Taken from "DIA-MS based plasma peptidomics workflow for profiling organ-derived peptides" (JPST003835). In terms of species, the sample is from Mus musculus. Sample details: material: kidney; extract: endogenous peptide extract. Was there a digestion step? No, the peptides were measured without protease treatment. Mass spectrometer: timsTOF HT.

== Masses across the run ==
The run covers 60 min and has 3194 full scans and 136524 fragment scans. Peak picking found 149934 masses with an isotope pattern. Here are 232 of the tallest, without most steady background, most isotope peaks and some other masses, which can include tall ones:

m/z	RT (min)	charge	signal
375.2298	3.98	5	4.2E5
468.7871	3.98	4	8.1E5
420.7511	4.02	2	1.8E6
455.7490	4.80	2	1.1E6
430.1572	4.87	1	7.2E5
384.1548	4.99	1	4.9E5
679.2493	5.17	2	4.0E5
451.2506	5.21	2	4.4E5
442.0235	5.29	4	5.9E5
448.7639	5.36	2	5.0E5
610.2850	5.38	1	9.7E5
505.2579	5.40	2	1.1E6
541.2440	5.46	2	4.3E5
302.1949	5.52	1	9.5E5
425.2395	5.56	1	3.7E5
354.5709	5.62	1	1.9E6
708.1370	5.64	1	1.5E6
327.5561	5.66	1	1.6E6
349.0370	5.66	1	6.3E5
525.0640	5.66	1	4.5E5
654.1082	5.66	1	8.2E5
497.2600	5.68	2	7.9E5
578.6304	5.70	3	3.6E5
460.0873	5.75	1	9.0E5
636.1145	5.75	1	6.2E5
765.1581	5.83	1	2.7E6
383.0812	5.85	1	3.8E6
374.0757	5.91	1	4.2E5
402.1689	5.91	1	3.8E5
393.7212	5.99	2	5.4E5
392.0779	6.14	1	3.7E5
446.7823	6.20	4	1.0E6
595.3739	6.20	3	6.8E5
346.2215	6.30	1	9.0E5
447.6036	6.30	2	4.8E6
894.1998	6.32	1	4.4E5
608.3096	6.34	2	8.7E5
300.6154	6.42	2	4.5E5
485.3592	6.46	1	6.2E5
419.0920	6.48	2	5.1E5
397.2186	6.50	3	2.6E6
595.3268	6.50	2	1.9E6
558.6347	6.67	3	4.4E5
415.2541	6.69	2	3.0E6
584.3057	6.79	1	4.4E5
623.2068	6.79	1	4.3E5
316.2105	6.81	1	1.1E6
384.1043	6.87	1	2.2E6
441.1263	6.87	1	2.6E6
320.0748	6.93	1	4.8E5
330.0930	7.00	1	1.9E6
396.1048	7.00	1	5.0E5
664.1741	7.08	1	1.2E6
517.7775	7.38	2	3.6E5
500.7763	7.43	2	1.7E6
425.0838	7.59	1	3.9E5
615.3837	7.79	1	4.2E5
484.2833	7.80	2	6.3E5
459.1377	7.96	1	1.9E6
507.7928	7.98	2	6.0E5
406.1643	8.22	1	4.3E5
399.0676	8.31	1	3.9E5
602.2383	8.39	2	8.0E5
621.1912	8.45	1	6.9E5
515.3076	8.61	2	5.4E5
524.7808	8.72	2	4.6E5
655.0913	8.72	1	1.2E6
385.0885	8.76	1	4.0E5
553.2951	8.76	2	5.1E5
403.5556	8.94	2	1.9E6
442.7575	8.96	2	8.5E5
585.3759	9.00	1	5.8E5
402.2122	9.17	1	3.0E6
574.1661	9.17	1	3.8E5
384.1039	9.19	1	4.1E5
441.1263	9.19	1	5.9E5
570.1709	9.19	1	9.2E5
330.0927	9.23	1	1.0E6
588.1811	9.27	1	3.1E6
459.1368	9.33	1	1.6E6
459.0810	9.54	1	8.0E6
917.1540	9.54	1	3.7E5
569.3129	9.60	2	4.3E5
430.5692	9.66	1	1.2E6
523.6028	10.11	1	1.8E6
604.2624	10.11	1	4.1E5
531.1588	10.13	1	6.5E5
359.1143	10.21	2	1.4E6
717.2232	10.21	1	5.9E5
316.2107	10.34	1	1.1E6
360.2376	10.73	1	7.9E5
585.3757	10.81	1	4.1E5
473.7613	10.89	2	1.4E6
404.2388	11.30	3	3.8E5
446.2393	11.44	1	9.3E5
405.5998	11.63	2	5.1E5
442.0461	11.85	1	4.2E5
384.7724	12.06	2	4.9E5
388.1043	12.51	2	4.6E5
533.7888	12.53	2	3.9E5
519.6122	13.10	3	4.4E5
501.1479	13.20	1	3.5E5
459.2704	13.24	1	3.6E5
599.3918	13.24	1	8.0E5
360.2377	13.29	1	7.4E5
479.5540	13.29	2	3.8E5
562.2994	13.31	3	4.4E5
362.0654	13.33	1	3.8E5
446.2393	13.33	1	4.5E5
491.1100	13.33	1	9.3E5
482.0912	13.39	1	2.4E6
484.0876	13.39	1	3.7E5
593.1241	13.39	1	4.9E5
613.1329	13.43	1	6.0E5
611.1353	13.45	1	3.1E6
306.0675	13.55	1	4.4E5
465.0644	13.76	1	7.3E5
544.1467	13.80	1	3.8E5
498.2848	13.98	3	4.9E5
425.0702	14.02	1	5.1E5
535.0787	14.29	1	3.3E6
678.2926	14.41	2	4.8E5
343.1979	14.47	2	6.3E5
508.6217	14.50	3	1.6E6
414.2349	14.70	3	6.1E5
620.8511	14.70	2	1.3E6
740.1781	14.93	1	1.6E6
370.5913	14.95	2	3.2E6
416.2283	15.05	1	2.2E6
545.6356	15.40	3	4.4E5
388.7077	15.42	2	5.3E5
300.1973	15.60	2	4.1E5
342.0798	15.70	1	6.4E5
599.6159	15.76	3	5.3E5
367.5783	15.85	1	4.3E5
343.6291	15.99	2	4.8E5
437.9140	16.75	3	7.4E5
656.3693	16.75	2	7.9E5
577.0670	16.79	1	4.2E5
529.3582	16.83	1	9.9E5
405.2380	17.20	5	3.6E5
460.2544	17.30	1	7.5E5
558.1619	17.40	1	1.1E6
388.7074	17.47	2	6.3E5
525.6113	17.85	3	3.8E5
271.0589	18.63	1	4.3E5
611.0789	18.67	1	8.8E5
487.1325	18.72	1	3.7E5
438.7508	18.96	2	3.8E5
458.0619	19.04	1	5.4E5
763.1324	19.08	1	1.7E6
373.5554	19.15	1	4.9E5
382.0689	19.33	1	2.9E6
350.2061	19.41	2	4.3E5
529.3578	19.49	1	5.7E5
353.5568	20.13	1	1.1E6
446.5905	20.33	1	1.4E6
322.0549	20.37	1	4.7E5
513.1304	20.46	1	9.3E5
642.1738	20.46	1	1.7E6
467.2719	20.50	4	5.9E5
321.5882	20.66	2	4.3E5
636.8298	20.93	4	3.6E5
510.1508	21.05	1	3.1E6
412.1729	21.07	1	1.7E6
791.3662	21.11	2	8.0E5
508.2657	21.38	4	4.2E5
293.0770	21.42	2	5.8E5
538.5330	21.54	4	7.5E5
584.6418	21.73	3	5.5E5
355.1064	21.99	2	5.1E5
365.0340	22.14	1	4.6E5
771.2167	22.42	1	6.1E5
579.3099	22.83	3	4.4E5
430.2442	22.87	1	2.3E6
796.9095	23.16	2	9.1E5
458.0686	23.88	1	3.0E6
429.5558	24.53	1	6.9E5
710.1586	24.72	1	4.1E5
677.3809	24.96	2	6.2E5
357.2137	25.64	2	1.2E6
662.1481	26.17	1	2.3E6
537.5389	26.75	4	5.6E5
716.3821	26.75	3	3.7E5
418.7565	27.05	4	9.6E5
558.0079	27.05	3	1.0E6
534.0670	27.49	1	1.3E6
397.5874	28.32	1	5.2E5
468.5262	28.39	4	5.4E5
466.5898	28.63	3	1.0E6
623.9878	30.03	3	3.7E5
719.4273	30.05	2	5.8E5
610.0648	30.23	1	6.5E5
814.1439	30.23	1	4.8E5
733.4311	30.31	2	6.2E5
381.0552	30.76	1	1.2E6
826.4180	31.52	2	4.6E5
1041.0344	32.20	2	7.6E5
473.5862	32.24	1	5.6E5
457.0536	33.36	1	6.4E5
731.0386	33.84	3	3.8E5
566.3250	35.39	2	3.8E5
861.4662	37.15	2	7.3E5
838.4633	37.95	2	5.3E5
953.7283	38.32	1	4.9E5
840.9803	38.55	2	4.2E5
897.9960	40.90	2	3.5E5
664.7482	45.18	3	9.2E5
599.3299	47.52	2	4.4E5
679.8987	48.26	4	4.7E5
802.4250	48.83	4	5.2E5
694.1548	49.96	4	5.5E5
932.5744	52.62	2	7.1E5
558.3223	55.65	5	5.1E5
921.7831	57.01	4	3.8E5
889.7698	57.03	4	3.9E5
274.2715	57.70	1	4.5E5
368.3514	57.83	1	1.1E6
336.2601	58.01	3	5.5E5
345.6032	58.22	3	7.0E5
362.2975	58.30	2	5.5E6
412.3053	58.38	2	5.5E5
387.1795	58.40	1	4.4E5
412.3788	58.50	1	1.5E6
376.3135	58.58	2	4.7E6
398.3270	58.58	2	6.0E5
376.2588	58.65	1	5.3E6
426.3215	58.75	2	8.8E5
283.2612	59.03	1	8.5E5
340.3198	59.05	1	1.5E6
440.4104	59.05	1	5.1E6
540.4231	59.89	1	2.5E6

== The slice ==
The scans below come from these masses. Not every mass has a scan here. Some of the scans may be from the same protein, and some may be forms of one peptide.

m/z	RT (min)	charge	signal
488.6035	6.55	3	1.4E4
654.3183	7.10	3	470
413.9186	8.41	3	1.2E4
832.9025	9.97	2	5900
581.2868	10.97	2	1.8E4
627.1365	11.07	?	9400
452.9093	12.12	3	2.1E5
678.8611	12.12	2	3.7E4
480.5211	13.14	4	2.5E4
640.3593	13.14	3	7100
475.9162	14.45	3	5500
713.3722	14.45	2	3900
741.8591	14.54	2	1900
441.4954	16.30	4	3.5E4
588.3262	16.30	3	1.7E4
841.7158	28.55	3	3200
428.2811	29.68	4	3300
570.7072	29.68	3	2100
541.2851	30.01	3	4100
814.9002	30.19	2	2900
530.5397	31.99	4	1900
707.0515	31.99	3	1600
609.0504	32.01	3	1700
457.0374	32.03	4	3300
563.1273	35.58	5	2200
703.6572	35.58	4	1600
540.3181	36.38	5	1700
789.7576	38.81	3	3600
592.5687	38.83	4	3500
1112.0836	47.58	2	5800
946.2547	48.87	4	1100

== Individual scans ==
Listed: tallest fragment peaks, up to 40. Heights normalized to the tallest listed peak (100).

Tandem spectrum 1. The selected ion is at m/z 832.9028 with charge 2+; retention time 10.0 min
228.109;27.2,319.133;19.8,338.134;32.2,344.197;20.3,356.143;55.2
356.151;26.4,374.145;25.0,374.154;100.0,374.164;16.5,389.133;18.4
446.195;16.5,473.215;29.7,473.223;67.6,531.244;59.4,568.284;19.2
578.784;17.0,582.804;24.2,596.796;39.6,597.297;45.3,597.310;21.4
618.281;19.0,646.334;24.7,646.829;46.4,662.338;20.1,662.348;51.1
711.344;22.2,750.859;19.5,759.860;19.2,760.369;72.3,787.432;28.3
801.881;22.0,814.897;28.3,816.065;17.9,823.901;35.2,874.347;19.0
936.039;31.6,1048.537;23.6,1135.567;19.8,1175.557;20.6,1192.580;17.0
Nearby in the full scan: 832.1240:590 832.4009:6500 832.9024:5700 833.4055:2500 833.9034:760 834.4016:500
Interpretation: (ac)-TTEVGSASEVKKGSDQ
Certainty: high, 90%
Runners-up: none in contention
Explained peaks: 662.348 (y6), 1048.537 (y10), 1135.567 (y11), 568.284 (y11²⁺), 1192.580 (y12), 596.796 (y12²⁺), 646.334 (y13²⁺), 374.154 (b3), 473.223 (b4), 759.860 (b15²⁺), 389.133 (y4-NH3), 1175.557 (y12-NH3), 356.143 (b3-H2O), 750.859 (b15-H2O²⁺), 823.901 (prec-H2O²⁺), 597.297 (y12²⁺+i)

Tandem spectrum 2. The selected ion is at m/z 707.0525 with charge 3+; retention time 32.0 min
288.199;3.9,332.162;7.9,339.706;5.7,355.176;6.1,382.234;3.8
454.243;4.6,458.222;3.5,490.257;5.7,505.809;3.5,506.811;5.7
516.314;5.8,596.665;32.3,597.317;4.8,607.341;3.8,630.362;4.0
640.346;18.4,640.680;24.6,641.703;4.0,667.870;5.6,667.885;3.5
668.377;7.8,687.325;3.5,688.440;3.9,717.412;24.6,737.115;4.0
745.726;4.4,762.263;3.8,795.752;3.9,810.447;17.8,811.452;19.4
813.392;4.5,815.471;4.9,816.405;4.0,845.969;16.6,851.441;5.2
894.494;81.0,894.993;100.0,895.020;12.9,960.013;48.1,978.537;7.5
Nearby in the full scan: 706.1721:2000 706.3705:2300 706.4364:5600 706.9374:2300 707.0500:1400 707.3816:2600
Interpretation: TVMPAWVIDKYGKNEVLR
Certainty: very high, 99%
Runners-up: none in contention
Explained peaks: 288.199 (y2), 516.314 (y4), 630.362 (y5), 815.471 (y7), 978.537 (y8), 667.870 (y11²⁺), 717.412 (y12²⁺), 810.447 (y13²⁺), 845.969 (y14²⁺), 894.494 (y15²⁺), 596.665 (y15³⁺), 960.013 (y16²⁺), 640.346 (y16³⁺), 332.162 (b3), 355.176 (internal-PAW), 454.243 (internal-PAWV), 640.680 (y16³⁺+i), 668.377 (y11²⁺+i), 894.993 (y15²⁺+i)

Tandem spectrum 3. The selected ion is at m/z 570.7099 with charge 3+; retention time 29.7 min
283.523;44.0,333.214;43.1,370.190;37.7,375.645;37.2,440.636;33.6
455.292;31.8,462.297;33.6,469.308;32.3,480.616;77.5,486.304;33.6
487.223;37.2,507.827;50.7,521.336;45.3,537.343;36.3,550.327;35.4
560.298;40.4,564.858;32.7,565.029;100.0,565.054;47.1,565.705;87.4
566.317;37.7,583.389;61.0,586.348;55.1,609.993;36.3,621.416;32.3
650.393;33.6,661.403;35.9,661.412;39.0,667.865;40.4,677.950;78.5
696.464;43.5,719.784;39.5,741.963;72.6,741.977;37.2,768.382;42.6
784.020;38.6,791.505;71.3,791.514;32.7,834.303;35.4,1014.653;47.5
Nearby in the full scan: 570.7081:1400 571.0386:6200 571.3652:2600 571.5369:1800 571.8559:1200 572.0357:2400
Interpretation: KVELLLPKKLRPLY
Certainty: high, 90%
Runners-up: none in contention
Explained peaks: 661.403 (y5), 1014.653 (y8), 507.827 (y8²⁺), 741.977 (y12²⁺), 791.505 (y13²⁺), 583.389 (b5), 696.464 (b6), 565.029 (prec-NH3³⁺)

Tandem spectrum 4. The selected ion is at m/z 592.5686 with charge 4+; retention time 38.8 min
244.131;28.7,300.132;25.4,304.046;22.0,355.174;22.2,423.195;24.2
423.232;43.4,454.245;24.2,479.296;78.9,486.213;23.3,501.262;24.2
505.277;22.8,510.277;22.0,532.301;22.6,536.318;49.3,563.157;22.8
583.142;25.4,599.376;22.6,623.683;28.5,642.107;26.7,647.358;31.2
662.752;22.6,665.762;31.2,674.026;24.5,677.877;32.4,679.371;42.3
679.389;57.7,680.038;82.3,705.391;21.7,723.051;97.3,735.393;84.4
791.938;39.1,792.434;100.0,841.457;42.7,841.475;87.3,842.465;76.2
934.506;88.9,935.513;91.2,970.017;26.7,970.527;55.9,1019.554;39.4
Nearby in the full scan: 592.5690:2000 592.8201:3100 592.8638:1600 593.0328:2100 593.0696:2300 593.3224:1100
Relative to scan 2, this peptide measures about 248.11 Da heavier. Moved by the same mass, divided by the ion's charge: scan 2's y2 to 536.318 (y4 here), y11²⁺ to 791.938 (y13²⁺ here), y12²⁺ to 841.475 (y14²⁺ here), y13²⁺ to 934.506 (y15²⁺ here), y14²⁺ to 970.017 (y16²⁺ here).
Interpretation: TVMPAWVIDKYGKNEVLRFT
Certainty: very high, 99%
Runners-up: none in contention
Explained peaks: 423.232 (y3), 536.318 (y4), 532.301 (y9²⁺), 677.877 (y11²⁺), 735.393 (y12²⁺), 791.938 (y13²⁺), 841.475 (y14²⁺), 934.506 (y15²⁺), 970.017 (y16²⁺), 679.371 (y17³⁺), 723.051 (y18³⁺), 355.174 (internal-PAW), 454.245 (internal-PAWV), 486.213 (internal-MPAW), 970.527 (y16²⁺+i)

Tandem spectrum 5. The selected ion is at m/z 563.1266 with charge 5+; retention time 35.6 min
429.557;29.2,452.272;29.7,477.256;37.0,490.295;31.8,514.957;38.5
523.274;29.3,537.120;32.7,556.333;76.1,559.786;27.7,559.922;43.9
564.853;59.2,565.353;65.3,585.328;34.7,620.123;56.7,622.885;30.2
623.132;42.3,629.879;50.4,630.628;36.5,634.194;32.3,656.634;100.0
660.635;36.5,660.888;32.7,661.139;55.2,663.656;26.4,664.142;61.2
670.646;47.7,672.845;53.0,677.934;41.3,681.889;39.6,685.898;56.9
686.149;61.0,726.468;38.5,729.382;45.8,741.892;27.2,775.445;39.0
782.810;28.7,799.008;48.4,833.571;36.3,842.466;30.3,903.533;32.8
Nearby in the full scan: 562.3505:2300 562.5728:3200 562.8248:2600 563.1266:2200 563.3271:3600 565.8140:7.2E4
Interpretation: ATYHRLMDKVELLLPKKLRPLYN
Certainty: high, 90%
Runners-up: none in contention
Explained peaks: 775.445 (y6), 903.533 (y7), 452.272 (y7²⁺), 564.853 (y9²⁺), 677.934 (y11²⁺), 799.008 (y13²⁺), 672.845 (b11²⁺), 729.382 (b12²⁺), 842.466 (b14²⁺), 556.333 (y9-NH3²⁺), 565.353 (y9²⁺+i)

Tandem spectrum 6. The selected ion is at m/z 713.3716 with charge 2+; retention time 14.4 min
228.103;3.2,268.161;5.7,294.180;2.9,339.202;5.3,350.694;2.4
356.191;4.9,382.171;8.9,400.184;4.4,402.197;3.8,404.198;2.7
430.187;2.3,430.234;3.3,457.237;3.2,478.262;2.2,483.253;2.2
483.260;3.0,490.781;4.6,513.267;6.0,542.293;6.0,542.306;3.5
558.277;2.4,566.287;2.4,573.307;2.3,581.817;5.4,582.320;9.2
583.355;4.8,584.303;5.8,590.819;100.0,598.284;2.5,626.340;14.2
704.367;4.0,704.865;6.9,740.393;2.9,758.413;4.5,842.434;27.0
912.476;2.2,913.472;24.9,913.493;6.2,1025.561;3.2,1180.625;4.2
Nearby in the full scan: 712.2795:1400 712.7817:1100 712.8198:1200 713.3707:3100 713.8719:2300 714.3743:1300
Interpretation: SSAPGIAGSDVKSLH
Certainty: very high, 99%
Runners-up: none in contention
Explained peaks: 356.191 (y3), 583.355 (y5), 842.434 (y8), 913.472 (y9), 457.237 (y9²⁺), 542.293 (y11²⁺), 1180.625 (y12), 590.819 (y12²⁺), 626.340 (y13²⁺), 400.184 (b5), 513.267 (b6), 584.303 (b7), 581.817 (y12-H2O²⁺), 382.171 (b5-H2O), 566.287 (b7-H2O), 704.367 (prec-H2O²⁺), 704.865 (prec-NH3²⁺), 339.202 (internal-APGI), 483.253 (internal-PGIAGS)

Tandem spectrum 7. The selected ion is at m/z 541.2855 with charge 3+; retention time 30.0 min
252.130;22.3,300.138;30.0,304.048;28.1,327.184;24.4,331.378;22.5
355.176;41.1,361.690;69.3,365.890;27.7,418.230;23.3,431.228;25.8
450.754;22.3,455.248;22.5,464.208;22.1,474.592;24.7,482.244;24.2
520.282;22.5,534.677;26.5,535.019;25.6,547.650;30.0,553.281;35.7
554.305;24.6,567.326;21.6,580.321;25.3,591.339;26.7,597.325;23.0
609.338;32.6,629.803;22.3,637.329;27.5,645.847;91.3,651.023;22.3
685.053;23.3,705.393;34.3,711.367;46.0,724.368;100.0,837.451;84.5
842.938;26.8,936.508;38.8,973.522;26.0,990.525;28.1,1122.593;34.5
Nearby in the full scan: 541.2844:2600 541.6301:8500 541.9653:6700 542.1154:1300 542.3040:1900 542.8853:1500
Against scan 2, the neutral mass is about 497.30 Da lighter. Moved by the same mass, divided by the ion's charge: that scan's y14²⁺ to 597.325 (y10²⁺ here), y15²⁺ to 645.847 (y11²⁺ here), y16²⁺ to 711.367 (y12²⁺ here).
Interpretation: TVMPAWVIDKYGKN
Certainty: very high, 99%
Runners-up: none in contention
Explained peaks: 609.338 (y5), 724.368 (y6), 837.451 (y7), 936.508 (y8), 1122.593 (y9), 597.325 (y10²⁺), 645.847 (y11²⁺), 711.367 (y12²⁺), 464.208 (y4-NH3), 553.281 (y9-NH3²⁺), 637.329 (y11-NH3²⁺), 482.244 (b5-H2O), 300.138 (internal-MPA), 355.176 (internal-PAW), 567.326 (internal-PAWVI)

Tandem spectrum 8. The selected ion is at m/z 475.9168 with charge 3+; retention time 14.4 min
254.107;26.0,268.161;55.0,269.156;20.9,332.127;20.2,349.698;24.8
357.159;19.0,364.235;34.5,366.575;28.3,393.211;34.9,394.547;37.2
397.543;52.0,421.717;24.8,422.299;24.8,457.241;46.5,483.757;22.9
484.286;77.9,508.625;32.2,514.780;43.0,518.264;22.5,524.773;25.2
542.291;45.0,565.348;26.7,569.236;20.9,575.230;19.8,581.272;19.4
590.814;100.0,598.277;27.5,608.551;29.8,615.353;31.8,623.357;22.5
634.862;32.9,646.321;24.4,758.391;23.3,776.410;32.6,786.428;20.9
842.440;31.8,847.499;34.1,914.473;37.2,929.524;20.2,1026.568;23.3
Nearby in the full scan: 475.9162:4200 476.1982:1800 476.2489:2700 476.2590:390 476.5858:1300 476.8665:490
The same neutral mass as scan 6, at another charge and at about the same time. The peaks in common include that scan's y8, y9²⁺, y11²⁺ and y12²⁺.
Interpretation: SSAPGIAGSDVKSLH
Certainty: very high, 99%
Runners-up: none in contention
Explained peaks: 269.156 (y2), 484.286 (y4), 349.698 (y6²⁺), 393.211 (y7²⁺), 842.440 (y8), 421.717 (y8²⁺), 457.241 (y9²⁺), 1026.568 (y10), 542.291 (y11²⁺), 590.814 (y12²⁺), 565.348 (y5-H2O)

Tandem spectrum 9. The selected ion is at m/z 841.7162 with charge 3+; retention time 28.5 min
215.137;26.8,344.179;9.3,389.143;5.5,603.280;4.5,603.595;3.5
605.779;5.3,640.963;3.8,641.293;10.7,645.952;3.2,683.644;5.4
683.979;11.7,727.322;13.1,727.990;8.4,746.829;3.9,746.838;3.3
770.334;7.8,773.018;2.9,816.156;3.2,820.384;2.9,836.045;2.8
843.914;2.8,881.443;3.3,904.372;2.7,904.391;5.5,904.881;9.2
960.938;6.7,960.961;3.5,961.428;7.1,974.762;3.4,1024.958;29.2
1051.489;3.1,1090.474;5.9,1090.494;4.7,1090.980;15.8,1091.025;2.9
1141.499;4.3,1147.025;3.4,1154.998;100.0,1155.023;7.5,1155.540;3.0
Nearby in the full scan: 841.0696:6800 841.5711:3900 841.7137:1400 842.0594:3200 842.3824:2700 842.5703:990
Interpretation: IGSHAAFHQMEPADGEELQMEPV
Certainty: high, 90%
Runners-up: none in contention
Explained peaks: 215.137 (y2), 344.179 (y3), 603.280 (y5), 746.838 (b14²⁺), 904.391 (b17²⁺), 960.938 (b18²⁺), 1024.958 (b19²⁺), 1090.474 (b20²⁺), 1154.998 (b21²⁺), 836.045 (prec-NH3³⁺)

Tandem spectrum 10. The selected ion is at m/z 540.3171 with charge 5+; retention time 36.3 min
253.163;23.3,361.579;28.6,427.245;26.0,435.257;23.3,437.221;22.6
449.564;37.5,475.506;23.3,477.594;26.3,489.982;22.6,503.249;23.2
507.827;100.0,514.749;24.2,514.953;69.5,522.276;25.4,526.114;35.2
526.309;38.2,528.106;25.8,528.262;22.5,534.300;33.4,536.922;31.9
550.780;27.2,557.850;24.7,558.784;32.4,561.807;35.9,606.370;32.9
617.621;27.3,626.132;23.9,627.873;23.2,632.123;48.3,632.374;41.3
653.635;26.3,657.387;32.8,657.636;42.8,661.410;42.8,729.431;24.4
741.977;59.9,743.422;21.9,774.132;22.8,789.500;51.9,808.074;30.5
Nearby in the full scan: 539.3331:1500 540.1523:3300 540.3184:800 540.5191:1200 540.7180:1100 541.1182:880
Against scan 5, the neutral mass is about 114.05 Da lighter. Shifted by that mass, divided by the ion's charge: that scan's y6 to 661.410 (y5 here), y7 to 789.500 (y6 here), y9²⁺ to 507.827 (y8²⁺ here), y13²⁺ to 741.977 (y12²⁺ here).
Interpretation: ATYHRLMDKVELLLPKKLRPLY
Certainty: high, 90%
Runners-up: none in contention
Explained peaks: 661.410 (y5), 789.500 (y6), 507.827 (y8²⁺), 741.977 (y12²⁺), 526.114 (y21⁵⁺), 437.221 (b7²⁺), 558.784 (b9²⁺), 536.922 (prec-NH3⁵⁺)

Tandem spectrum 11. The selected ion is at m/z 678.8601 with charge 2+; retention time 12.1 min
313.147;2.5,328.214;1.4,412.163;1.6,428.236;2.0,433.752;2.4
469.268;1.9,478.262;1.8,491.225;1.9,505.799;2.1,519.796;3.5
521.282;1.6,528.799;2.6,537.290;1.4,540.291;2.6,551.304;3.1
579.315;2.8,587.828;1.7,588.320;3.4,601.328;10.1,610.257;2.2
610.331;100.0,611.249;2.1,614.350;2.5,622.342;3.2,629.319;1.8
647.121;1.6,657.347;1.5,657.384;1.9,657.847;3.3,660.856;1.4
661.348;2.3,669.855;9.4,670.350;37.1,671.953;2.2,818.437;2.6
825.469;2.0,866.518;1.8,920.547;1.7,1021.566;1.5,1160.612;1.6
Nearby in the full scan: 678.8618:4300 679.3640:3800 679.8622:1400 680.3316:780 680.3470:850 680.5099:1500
Interpretation: (ac)-AAAGARGLRATYH
Certainty: very high, 99%
Runners-up: none in contention
Explained peaks: 491.225 (y4), 551.304 (y10²⁺), 622.342 (y12²⁺), 313.147 (b4), 540.291 (b6), 433.752 (b9²⁺), 469.268 (b10²⁺), 519.796 (b11²⁺), 601.328 (b12²⁺), 629.319 (y5-H2O), 478.262 (y8-H2O²⁺), 1021.566 (b11-NH3), 669.855 (prec-H2O²⁺), 670.350 (prec-NH3²⁺)

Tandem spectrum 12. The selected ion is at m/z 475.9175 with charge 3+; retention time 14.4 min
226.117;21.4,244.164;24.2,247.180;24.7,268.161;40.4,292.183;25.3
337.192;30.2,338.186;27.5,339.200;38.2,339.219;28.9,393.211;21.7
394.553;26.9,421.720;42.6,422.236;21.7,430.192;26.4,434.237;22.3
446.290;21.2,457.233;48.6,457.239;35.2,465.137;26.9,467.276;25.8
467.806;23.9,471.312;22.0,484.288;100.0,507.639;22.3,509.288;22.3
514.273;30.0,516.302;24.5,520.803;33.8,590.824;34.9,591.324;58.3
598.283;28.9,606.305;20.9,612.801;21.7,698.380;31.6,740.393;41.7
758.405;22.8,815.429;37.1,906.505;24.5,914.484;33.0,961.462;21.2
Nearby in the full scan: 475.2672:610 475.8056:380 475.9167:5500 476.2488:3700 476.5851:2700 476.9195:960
Same precursor as scan 8 and at about the same time. The peaks in common include scan 8's y4, y7²⁺, y8²⁺, y9²⁺ and y12²⁺.
Interpretation: SSAPGIAGSDVKSLH
Certainty: very high, 99%
Runners-up: none in contention
Explained peaks: 484.288 (y4), 292.183 (y5²⁺), 698.380 (y6), 393.211 (y7²⁺), 421.720 (y8²⁺), 457.239 (y9²⁺), 590.824 (y12²⁺), 338.186 (y3-H2O), 226.117 (internal-APG), 339.200 (internal-APGI)

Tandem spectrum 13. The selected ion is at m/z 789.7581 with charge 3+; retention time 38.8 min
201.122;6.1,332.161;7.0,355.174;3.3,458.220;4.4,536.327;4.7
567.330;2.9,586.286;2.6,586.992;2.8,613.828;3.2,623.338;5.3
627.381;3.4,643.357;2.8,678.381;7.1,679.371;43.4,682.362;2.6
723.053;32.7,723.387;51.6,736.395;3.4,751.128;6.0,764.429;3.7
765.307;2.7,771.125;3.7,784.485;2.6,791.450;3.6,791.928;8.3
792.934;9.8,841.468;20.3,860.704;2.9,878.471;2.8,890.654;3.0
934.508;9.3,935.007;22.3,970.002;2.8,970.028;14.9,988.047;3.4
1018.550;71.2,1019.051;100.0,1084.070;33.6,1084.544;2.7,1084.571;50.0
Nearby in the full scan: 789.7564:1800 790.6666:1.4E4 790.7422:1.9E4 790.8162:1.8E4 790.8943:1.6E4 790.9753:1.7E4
Same neutral mass as scan 4, at another charge and at about the same time. Shared peaks include that scan's y4, y13²⁺, y14²⁺, y15²⁺, y16²⁺, y17³⁺ and y18³⁺.
Interpretation: TVMPAWVIDKYGKNEVLRFT
Certainty: very high, 99%
Runners-up: none in contention
Explained peaks: 536.327 (y4), 764.429 (y6), 878.471 (y7), 613.828 (y10²⁺), 791.928 (y13²⁺), 841.468 (y14²⁺), 934.508 (y15²⁺), 970.028 (y16²⁺), 1018.550 (y17²⁺), 679.371 (y17³⁺), 1084.070 (y18²⁺), 723.053 (y18³⁺), 201.122 (b2), 332.161 (b3), 736.395 (b13-H2O²⁺), 355.174 (internal-PAW), 567.330 (internal-PAWVI), 723.387 (y18³⁺+i), 1019.051 (y17²⁺+i), 1084.571 (y18²⁺+i)

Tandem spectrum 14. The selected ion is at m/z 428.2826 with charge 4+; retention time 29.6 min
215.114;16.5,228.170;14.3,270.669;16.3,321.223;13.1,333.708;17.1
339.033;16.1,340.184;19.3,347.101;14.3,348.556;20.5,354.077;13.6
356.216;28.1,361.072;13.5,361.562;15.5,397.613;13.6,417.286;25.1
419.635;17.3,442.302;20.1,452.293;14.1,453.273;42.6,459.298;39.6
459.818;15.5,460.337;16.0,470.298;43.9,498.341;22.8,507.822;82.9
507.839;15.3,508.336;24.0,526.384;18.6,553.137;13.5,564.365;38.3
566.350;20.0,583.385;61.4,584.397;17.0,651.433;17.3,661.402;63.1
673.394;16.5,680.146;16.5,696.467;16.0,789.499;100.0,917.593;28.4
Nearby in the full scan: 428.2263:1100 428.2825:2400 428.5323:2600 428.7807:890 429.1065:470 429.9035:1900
Same neutral mass as scan 3, at another charge and at about the same time. The peaks in common include scan 3's b5, b6, y5 and y8²⁺.
Interpretation: KVELLLPKKLRPLY
Certainty: very high, 99%
Runners-up: none in contention
Explained peaks: 661.402 (y5), 789.499 (y6), 917.593 (y7), 459.298 (y7²⁺), 507.822 (y8²⁺), 564.365 (y9²⁺), 228.170 (b2), 470.298 (b4), 583.385 (b5), 696.467 (b6), 340.184 (b3-NH3), 452.293 (b4-H2O), 453.273 (b4-NH3), 566.350 (b5-NH3), 651.433 (b11-NH3²⁺), 442.302 (a4), 356.216 (internal-ELL), 526.384 (internal-KKLR)

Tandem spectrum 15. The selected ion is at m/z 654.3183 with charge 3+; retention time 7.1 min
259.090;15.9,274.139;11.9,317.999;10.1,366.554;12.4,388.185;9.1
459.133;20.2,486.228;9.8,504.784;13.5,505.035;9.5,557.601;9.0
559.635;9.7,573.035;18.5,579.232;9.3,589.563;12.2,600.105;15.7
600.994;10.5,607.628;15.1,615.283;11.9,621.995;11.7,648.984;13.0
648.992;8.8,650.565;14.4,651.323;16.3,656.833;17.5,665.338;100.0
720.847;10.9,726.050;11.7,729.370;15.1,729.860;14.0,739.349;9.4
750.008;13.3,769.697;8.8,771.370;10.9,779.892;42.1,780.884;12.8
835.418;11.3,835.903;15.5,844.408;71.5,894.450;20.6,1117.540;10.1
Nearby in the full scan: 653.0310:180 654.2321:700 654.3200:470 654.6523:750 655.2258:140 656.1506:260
Interpretation: SSVETQPAEEVRKDKEE
Certainty: high, 90%
Runners-up: none in contention
Explained peaks: 665.338 (y11²⁺), 729.370 (y12²⁺), 779.892 (y13²⁺), 844.408 (y14²⁺), 274.139 (b3), 259.090 (y2-H2O), 656.833 (y11-NH3²⁺), 720.847 (y12-NH3²⁺), 771.370 (y13-NH3²⁺), 835.418 (y14-H2O²⁺), 835.903 (y14-NH3²⁺), 486.228 (b5-H2O)

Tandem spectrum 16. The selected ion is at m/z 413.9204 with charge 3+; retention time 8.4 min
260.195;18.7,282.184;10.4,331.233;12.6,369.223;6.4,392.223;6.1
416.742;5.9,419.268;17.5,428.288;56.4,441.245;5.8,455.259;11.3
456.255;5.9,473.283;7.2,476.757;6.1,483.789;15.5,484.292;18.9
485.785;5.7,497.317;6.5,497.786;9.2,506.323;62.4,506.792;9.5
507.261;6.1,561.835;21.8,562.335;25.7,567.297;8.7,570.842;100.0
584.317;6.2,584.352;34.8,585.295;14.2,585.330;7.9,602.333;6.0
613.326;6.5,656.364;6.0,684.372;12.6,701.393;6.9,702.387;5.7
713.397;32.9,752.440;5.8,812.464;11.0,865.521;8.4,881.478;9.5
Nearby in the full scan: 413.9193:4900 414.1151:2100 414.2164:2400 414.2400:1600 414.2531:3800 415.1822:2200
Interpretation: VEVREAKPALK
Certainty: very high, 99%
Runners-up: none in contention
Explained peaks: 260.195 (y2), 331.233 (y3), 428.288 (y4), 506.323 (y9²⁺), 570.842 (y10²⁺), 484.292 (b4), 613.326 (b5), 684.372 (b6), 812.464 (b7), 455.259 (b8²⁺), 497.317 (y9-H2O²⁺), 561.835 (y10-H2O²⁺), 562.335 (y10-NH3²⁺), 282.184 (internal-PAL), 456.255 (internal-VREA)

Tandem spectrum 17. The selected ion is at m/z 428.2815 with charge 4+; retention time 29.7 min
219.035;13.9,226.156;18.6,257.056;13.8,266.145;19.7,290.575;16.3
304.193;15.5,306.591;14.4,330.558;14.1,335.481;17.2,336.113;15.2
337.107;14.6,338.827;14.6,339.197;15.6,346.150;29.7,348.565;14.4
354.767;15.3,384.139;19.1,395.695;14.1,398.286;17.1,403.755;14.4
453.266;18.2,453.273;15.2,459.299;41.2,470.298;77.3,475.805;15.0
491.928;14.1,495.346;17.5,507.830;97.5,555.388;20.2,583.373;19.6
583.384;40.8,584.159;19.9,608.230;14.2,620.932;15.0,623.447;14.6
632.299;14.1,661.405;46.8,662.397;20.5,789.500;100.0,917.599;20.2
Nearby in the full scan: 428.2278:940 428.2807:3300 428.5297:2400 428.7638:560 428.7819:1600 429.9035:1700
Same precursor as scan 14 and at about the same time. Shared peaks include that scan's b4, b5, y5, y6, y7, y7²⁺ and y8²⁺.
Interpretation: KVELLLPKKLRPLY
Certainty: high, 90%
Runners-up: none in contention
Explained peaks: 661.405 (y5), 789.500 (y6), 917.599 (y7), 459.299 (y7²⁺), 507.830 (y8²⁺), 470.298 (b4), 583.384 (b5), 453.273 (b4-NH3), 555.388 (a5), 226.156 (internal-PK), 398.286 (internal-KLR)

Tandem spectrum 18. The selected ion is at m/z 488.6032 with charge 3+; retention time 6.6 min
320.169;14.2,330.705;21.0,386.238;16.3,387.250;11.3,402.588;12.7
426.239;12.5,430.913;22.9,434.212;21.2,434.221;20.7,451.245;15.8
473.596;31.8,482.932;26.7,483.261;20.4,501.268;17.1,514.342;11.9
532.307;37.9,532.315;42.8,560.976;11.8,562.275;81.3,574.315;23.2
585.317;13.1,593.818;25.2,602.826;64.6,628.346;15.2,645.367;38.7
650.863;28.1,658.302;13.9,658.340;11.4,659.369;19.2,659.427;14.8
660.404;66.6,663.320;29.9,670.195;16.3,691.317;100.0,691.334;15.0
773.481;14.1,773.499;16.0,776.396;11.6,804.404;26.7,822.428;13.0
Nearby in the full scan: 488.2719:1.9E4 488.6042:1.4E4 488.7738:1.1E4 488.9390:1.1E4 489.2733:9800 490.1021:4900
Interpretation: RYNQELKSKGIQ
Certainty: very high, 99%
Runners-up: none in contention
Explained peaks: 532.307 (y5), 660.404 (y6), 330.705 (y6²⁺), 773.481 (y7), 387.250 (y7²⁺), 320.169 (b2), 434.212 (b3), 562.275 (b4), 691.317 (b5), 804.404 (b6), 574.315 (b9²⁺), 602.826 (b10²⁺), 659.369 (b11²⁺), 501.268 (b8-H2O²⁺), 593.818 (b10-H2O²⁺), 650.863 (b11-NH3²⁺), 663.320 (a5), 482.932 (prec-NH3³⁺), 386.238 (internal-SKGI)

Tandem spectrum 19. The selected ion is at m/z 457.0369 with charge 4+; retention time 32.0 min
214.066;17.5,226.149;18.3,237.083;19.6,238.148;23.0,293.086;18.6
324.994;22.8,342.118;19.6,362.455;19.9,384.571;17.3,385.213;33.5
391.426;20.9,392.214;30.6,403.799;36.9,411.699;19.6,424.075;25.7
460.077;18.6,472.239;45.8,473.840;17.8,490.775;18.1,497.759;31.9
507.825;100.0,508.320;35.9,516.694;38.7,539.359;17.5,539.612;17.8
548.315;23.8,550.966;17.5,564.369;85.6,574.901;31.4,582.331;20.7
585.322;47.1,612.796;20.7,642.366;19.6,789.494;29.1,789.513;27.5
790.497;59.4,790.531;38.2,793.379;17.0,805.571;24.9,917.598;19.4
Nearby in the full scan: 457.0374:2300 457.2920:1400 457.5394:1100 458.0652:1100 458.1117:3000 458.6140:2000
Relative to scan 14, this peptide measures about 115.02 Da heavier. The peaks in common include scan 14's y6, y7, y8²⁺ and y9²⁺. Moved by the same mass: that scan's b4 to 585.322 (b5 here).
Interpretation: DKVELLLPKKLRPLY
Certainty: very high, 99%
Runners-up: none in contention
Explained peaks: 392.214 (y3), 548.315 (y4), 789.494 (y6), 917.598 (y7), 507.825 (y8²⁺), 564.369 (y9²⁺), 472.239 (b4), 585.322 (b5)

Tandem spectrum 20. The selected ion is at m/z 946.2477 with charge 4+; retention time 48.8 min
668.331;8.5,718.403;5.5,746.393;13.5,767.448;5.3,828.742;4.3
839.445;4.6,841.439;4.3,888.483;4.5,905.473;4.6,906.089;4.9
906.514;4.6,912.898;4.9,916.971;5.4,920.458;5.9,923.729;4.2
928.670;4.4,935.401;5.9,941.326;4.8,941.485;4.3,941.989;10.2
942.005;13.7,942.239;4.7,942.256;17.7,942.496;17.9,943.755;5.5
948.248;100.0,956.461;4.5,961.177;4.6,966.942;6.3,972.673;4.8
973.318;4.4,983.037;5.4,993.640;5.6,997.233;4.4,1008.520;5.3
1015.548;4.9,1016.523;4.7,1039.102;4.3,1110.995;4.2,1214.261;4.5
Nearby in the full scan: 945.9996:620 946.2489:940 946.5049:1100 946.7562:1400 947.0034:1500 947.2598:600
Interpretation: no peptide assigned

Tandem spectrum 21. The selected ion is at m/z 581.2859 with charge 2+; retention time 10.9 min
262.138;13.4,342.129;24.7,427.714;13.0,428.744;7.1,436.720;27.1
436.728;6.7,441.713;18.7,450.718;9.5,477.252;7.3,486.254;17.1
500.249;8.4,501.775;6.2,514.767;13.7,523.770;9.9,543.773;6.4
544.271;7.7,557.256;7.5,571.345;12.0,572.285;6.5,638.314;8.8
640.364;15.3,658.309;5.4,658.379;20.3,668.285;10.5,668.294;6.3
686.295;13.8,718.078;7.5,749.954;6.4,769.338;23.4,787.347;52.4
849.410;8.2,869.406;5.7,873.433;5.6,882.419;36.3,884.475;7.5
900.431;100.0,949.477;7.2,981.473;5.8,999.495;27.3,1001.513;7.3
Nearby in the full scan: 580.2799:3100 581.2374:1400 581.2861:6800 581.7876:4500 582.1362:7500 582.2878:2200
Interpretation: DPESKETIVSG
Certainty: very high, 99%
Runners-up: none in contention
Explained peaks: 262.138 (y3), 949.477 (y9), 523.770 (y10²⁺), 342.129 (b3), 557.256 (b5), 686.295 (b6), 787.347 (b7), 900.431 (b8), 450.718 (b8²⁺), 999.495 (b9), 500.249 (b9²⁺), 543.773 (b10²⁺), 514.767 (y10-H2O²⁺), 668.285 (b6-H2O), 769.338 (b7-H2O), 882.419 (b8-H2O), 441.713 (b8-H2O²⁺), 981.473 (b9-H2O), 572.285 (prec-H2O²⁺), 544.271 (b10²⁺+i)

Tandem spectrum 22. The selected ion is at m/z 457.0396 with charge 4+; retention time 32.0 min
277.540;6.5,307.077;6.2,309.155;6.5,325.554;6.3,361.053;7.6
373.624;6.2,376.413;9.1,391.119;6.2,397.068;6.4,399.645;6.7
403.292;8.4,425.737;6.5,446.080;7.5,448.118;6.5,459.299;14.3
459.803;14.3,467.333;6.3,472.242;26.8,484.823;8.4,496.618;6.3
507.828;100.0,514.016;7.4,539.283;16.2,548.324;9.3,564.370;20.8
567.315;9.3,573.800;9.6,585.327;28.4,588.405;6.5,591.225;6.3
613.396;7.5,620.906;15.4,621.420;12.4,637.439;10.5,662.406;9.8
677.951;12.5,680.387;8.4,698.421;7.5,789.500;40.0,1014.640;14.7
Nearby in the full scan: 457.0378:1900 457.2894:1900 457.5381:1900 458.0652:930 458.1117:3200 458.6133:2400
Same precursor as scan 19 and at about the same time. The peaks in common include that scan's b4, b5, y4, y6, y8²⁺ and y9²⁺.
Interpretation: DKVELLLPKKLRPLY
Certainty: very high, 99%
Runners-up: none in contention
Explained peaks: 548.324 (y4), 789.500 (y6), 459.299 (y7²⁺), 1014.640 (y8), 507.828 (y8²⁺), 564.370 (y9²⁺), 620.906 (y10²⁺), 472.242 (b4), 585.327 (b5), 698.421 (b6), 567.315 (b5-H2O), 680.387 (b6-H2O), 467.333 (internal-LPKK), 459.803 (y7²⁺+i)

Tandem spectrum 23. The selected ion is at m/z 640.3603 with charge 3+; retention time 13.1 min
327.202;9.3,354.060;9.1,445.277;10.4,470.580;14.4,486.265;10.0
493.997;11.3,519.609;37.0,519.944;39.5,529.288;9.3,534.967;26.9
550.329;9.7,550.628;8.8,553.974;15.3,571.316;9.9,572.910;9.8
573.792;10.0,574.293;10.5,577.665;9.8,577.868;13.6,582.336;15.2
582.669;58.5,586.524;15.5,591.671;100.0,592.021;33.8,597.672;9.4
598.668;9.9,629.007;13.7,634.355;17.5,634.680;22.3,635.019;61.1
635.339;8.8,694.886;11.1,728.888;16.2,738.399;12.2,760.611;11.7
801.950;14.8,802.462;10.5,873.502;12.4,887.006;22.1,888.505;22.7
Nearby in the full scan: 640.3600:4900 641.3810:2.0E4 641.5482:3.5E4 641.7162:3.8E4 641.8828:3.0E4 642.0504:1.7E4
Interpretation: RIWRYNQELKSKGIQ
Certainty: high, 90%
Runners-up: none in contention
Explained peaks: 445.277 (y4), 550.628 (y13³⁺), 573.792 (b8²⁺), 801.950 (b12²⁺), 887.006 (b14²⁺), 728.888 (b11-H2O²⁺), 634.355 (prec-H2O³⁺), 634.680 (prec-NH3³⁺), 574.293 (b8²⁺+i)

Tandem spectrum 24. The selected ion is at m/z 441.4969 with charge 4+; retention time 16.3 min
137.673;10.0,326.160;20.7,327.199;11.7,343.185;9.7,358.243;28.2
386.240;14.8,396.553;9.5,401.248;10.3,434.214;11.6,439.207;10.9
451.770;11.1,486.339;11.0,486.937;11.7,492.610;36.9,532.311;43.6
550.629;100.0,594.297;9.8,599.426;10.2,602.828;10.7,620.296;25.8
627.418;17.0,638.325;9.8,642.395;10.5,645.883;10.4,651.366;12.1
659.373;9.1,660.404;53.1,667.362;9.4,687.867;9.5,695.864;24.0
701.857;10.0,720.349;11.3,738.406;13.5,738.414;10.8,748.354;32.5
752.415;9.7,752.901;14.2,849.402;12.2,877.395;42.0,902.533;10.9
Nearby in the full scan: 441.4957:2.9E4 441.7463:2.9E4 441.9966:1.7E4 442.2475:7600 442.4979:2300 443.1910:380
Compared with scan 18, this peptide measures about 299.17 Da heavier. The peaks in common include scan 18's y5 and y6. Shifted by that mass, divided by the ion's charge: scan 18's b10²⁺ to 752.415 (b12²⁺ here).
Interpretation: IWRYNQELKSKGIQ
Certainty: high, 90%
Runners-up: none in contention
Explained peaks: 532.311 (y5), 660.404 (y6), 902.533 (y8), 451.770 (y8²⁺), 550.629 (y13³⁺), 752.415 (b12²⁺), 642.395 (y6-H2O), 386.240 (internal-SKGI), 434.214 (internal-RYN), 620.296 (internal-WRYN)

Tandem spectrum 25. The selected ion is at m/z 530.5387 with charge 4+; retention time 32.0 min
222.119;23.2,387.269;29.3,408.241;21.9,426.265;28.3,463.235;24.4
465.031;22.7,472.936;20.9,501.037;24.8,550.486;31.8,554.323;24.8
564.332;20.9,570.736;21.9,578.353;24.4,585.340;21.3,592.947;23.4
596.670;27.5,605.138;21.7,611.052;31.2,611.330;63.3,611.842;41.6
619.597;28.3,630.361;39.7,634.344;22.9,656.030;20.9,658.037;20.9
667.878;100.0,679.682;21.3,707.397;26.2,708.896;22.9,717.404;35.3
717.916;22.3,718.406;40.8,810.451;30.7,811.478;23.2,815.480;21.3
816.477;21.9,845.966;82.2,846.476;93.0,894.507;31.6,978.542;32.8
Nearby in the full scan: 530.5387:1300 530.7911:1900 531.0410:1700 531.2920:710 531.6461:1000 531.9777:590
The same neutral mass as scan 2, in a different charge state and at about the same time. The peaks in common include that scan's y7, y8, y11²⁺, y12²⁺, y13²⁺, y14²⁺, y15²⁺ and y15³⁺.
Interpretation: TVMPAWVIDKYGKNEVLR
Certainty: very high, 99%
Runners-up: none in contention
Explained peaks: 387.269 (y3), 630.361 (y5), 815.480 (y7), 408.241 (y7²⁺), 978.542 (y8), 611.330 (y10²⁺), 667.878 (y11²⁺), 717.404 (y12²⁺), 810.451 (y13²⁺), 845.966 (y14²⁺), 894.507 (y15²⁺), 596.670 (y15³⁺), 708.896 (y12-NH3²⁺), 463.235 (internal-YGKN), 816.477 (y7+i), 846.476 (y14²⁺+i)

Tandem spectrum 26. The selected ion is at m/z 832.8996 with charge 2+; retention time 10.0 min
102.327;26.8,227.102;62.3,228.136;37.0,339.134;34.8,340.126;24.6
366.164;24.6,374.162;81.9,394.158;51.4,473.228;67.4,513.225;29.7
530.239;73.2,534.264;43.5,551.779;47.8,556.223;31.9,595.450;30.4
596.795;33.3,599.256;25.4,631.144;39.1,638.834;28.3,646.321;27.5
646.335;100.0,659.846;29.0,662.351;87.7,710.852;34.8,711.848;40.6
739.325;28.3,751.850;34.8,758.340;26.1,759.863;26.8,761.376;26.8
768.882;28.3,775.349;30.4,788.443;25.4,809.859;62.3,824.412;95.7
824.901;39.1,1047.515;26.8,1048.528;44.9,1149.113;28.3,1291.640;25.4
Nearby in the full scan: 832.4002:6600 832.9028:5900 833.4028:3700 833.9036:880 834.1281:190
The same precursor as scan 1 and at about the same time. Shared peaks include that scan's b3, b4, b15²⁺, y6, y10, y12²⁺ and y13²⁺.
Interpretation: (ac)-TTEVGSASEVKKGSDQ
Certainty: very high, 99%
Runners-up: none in contention
Explained peaks: 662.351 (y6), 1048.528 (y10), 596.795 (y12²⁺), 1291.640 (y13), 646.335 (y13²⁺), 710.852 (y14²⁺), 761.376 (y15²⁺), 374.162 (b3), 473.228 (b4), 530.239 (b5), 775.349 (b8), 759.863 (b15²⁺), 227.102 (b2-H2O), 599.256 (b6-H2O)

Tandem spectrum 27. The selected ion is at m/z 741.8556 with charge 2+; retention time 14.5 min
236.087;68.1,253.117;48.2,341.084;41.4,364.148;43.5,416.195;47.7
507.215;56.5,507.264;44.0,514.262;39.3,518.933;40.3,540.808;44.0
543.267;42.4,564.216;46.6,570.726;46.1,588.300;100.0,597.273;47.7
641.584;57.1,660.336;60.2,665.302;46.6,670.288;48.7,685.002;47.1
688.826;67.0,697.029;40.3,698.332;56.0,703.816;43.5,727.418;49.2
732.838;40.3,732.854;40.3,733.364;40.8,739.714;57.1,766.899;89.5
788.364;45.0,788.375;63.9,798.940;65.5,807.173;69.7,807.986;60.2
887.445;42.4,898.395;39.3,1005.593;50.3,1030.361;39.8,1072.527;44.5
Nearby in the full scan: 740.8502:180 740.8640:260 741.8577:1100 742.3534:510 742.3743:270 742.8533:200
Interpretation: KDSVSAAEVGTGQYA
Certainty: moderate, 75%
Runners-up: none in contention
Explained peaks: 253.117 (y2), 588.300 (b6), 788.375 (b8), 887.445 (b9), 364.148 (y3-NH3), 514.262 (b11-H2O²⁺), 543.267 (b12-NH3²⁺), 688.826 (b14-NH3²⁺), 732.854 (prec-H2O²⁺)

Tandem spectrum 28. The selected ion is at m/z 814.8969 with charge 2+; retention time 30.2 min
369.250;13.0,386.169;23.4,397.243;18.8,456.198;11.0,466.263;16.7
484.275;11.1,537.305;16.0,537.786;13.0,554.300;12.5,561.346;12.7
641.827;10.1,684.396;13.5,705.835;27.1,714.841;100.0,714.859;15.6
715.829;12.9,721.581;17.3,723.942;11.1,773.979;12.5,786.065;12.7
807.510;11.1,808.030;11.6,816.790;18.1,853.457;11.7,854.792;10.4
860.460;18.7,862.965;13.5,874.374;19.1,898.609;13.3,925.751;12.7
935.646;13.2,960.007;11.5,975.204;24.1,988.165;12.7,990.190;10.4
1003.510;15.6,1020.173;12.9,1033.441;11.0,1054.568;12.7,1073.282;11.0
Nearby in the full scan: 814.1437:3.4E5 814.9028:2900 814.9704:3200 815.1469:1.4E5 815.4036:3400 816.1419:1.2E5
Interpretation: SLPVSLSASQSWHTE
Certainty: high, 90%
Runners-up: none in contention
Explained peaks: 386.169 (y3), 874.374 (y7), 714.841 (y13²⁺), 397.243 (b4), 484.275 (b5), 684.396 (b7), 705.835 (y13-H2O²⁺), 466.263 (b5-H2O), 369.250 (a4)

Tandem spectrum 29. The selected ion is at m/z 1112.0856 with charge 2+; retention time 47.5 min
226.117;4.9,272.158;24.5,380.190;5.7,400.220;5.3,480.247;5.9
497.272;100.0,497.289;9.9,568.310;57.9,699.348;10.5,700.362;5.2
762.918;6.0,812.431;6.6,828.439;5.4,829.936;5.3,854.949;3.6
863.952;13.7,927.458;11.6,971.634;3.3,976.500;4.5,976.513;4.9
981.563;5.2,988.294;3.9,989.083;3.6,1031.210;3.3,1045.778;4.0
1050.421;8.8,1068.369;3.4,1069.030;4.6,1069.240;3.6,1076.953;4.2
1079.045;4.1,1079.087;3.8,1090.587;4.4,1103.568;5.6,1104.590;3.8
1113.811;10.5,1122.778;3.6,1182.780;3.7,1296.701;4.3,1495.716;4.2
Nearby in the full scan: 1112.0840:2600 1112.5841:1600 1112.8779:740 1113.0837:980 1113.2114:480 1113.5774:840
Interpretation: AGVWLARNLSDIDLMAPQPGV
Certainty: high, 90%
Runners-up: none in contention
Explained peaks: 272.158 (y3), 400.220 (y4), 497.272 (y5), 568.310 (y6), 699.348 (y7), 812.431 (y8), 927.458 (y9), 981.563 (b9), 1296.701 (b12), 762.918 (b14²⁺), 828.439 (b15²⁺), 863.952 (b16²⁺), 976.513 (b18²⁺), 480.247 (y5-NH3), 854.949 (b16-H2O²⁺), 1103.568 (prec-NH3²⁺), 226.117 (internal-PQ)

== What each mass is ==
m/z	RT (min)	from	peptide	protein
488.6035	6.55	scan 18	RYNQELKSKGIQ	Mpc2
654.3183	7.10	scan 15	SSVETQPAEEVRKDKEE	Epb41l2
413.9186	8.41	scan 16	VEVREAKPALK	Epb41l2
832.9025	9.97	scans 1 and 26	(ac)-TTEVGSASEVKKGSDQ	Epb41l2
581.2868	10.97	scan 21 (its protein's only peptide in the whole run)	DPESKETIVSG	Gfm1 (rests on one peptide)
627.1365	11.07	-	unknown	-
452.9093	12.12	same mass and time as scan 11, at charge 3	(ac)-AAAGARGLRATYH	Mpc2
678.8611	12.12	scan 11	(ac)-AAAGARGLRATYH	Mpc2
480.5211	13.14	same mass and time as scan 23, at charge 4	RIWRYNQELKSKGIQ	Mpc2
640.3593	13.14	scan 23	RIWRYNQELKSKGIQ	Mpc2
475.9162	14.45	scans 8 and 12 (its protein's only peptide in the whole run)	SSAPGIAGSDVKSLH	Gfm2 (rests on one peptide)
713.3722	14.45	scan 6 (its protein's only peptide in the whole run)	SSAPGIAGSDVKSLH	Gfm2 (rests on one peptide)
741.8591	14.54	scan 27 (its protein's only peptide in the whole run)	KDSVSAAEVGTGQYA (uncertain)	Epb41l3, if the peptide is right (rests on one peptide)
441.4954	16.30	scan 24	IWRYNQELKSKGIQ	Mpc2
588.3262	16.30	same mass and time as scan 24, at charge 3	IWRYNQELKSKGIQ	Mpc2
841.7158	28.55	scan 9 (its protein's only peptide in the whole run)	IGSHAAFHQMEPADGEELQMEPV	Rabac1 (rests on one peptide)
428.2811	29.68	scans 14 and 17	KVELLLPKKLRPLY	Mpc2
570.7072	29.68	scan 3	KVELLLPKKLRPLY	Mpc2
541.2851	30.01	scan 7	TVMPAWVIDKYGKN	Rtn4ip1
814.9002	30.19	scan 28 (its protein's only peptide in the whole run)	SLPVSLSASQSWHTE	Bcl2l13 (rests on one peptide)
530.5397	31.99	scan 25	TVMPAWVIDKYGKNEVLR	Rtn4ip1
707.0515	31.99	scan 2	TVMPAWVIDKYGKNEVLR	Rtn4ip1
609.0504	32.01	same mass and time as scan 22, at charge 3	DKVELLLPKKLRPLY	Mpc2
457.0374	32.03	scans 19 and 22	DKVELLLPKKLRPLY	Mpc2
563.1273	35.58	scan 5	ATYHRLMDKVELLLPKKLRPLYN	Mpc2
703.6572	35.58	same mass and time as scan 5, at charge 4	ATYHRLMDKVELLLPKKLRPLYN	Mpc2
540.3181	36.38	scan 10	ATYHRLMDKVELLLPKKLRPLY	Mpc2
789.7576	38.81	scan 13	TVMPAWVIDKYGKNEVLRFT	Rtn4ip1
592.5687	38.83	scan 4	TVMPAWVIDKYGKNEVLRFT	Rtn4ip1
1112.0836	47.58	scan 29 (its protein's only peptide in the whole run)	AGVWLARNLSDIDLMAPQPGV	Tomm6 (rests on one peptide)
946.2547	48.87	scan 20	unknown	-

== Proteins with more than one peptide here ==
- Scans 1, 15, 16 and 26: 3 peptides of Band 4.1-like protein 2 (Epb41l2, O70318). These scans cover residues 2-17 and 141-168 of its 988 residues.
- Scans 2, 4, 7, 13 and 25: 3 peptides of NAD(P)H oxidoreductase RTN4IP1, mitochondrial (Rtn4ip1, Q924D0). These scans cover residues 41-60 of its 396 residues.
- Scans 3, 5, 10, 11, 14, 17, 18, 19, 22, 23 and 24: 8 peptides of Mitochondrial pyruvate carrier 2 (Mpc2, Q9D023). These scans cover residues 2-33 and 113-127 of its 127 residues.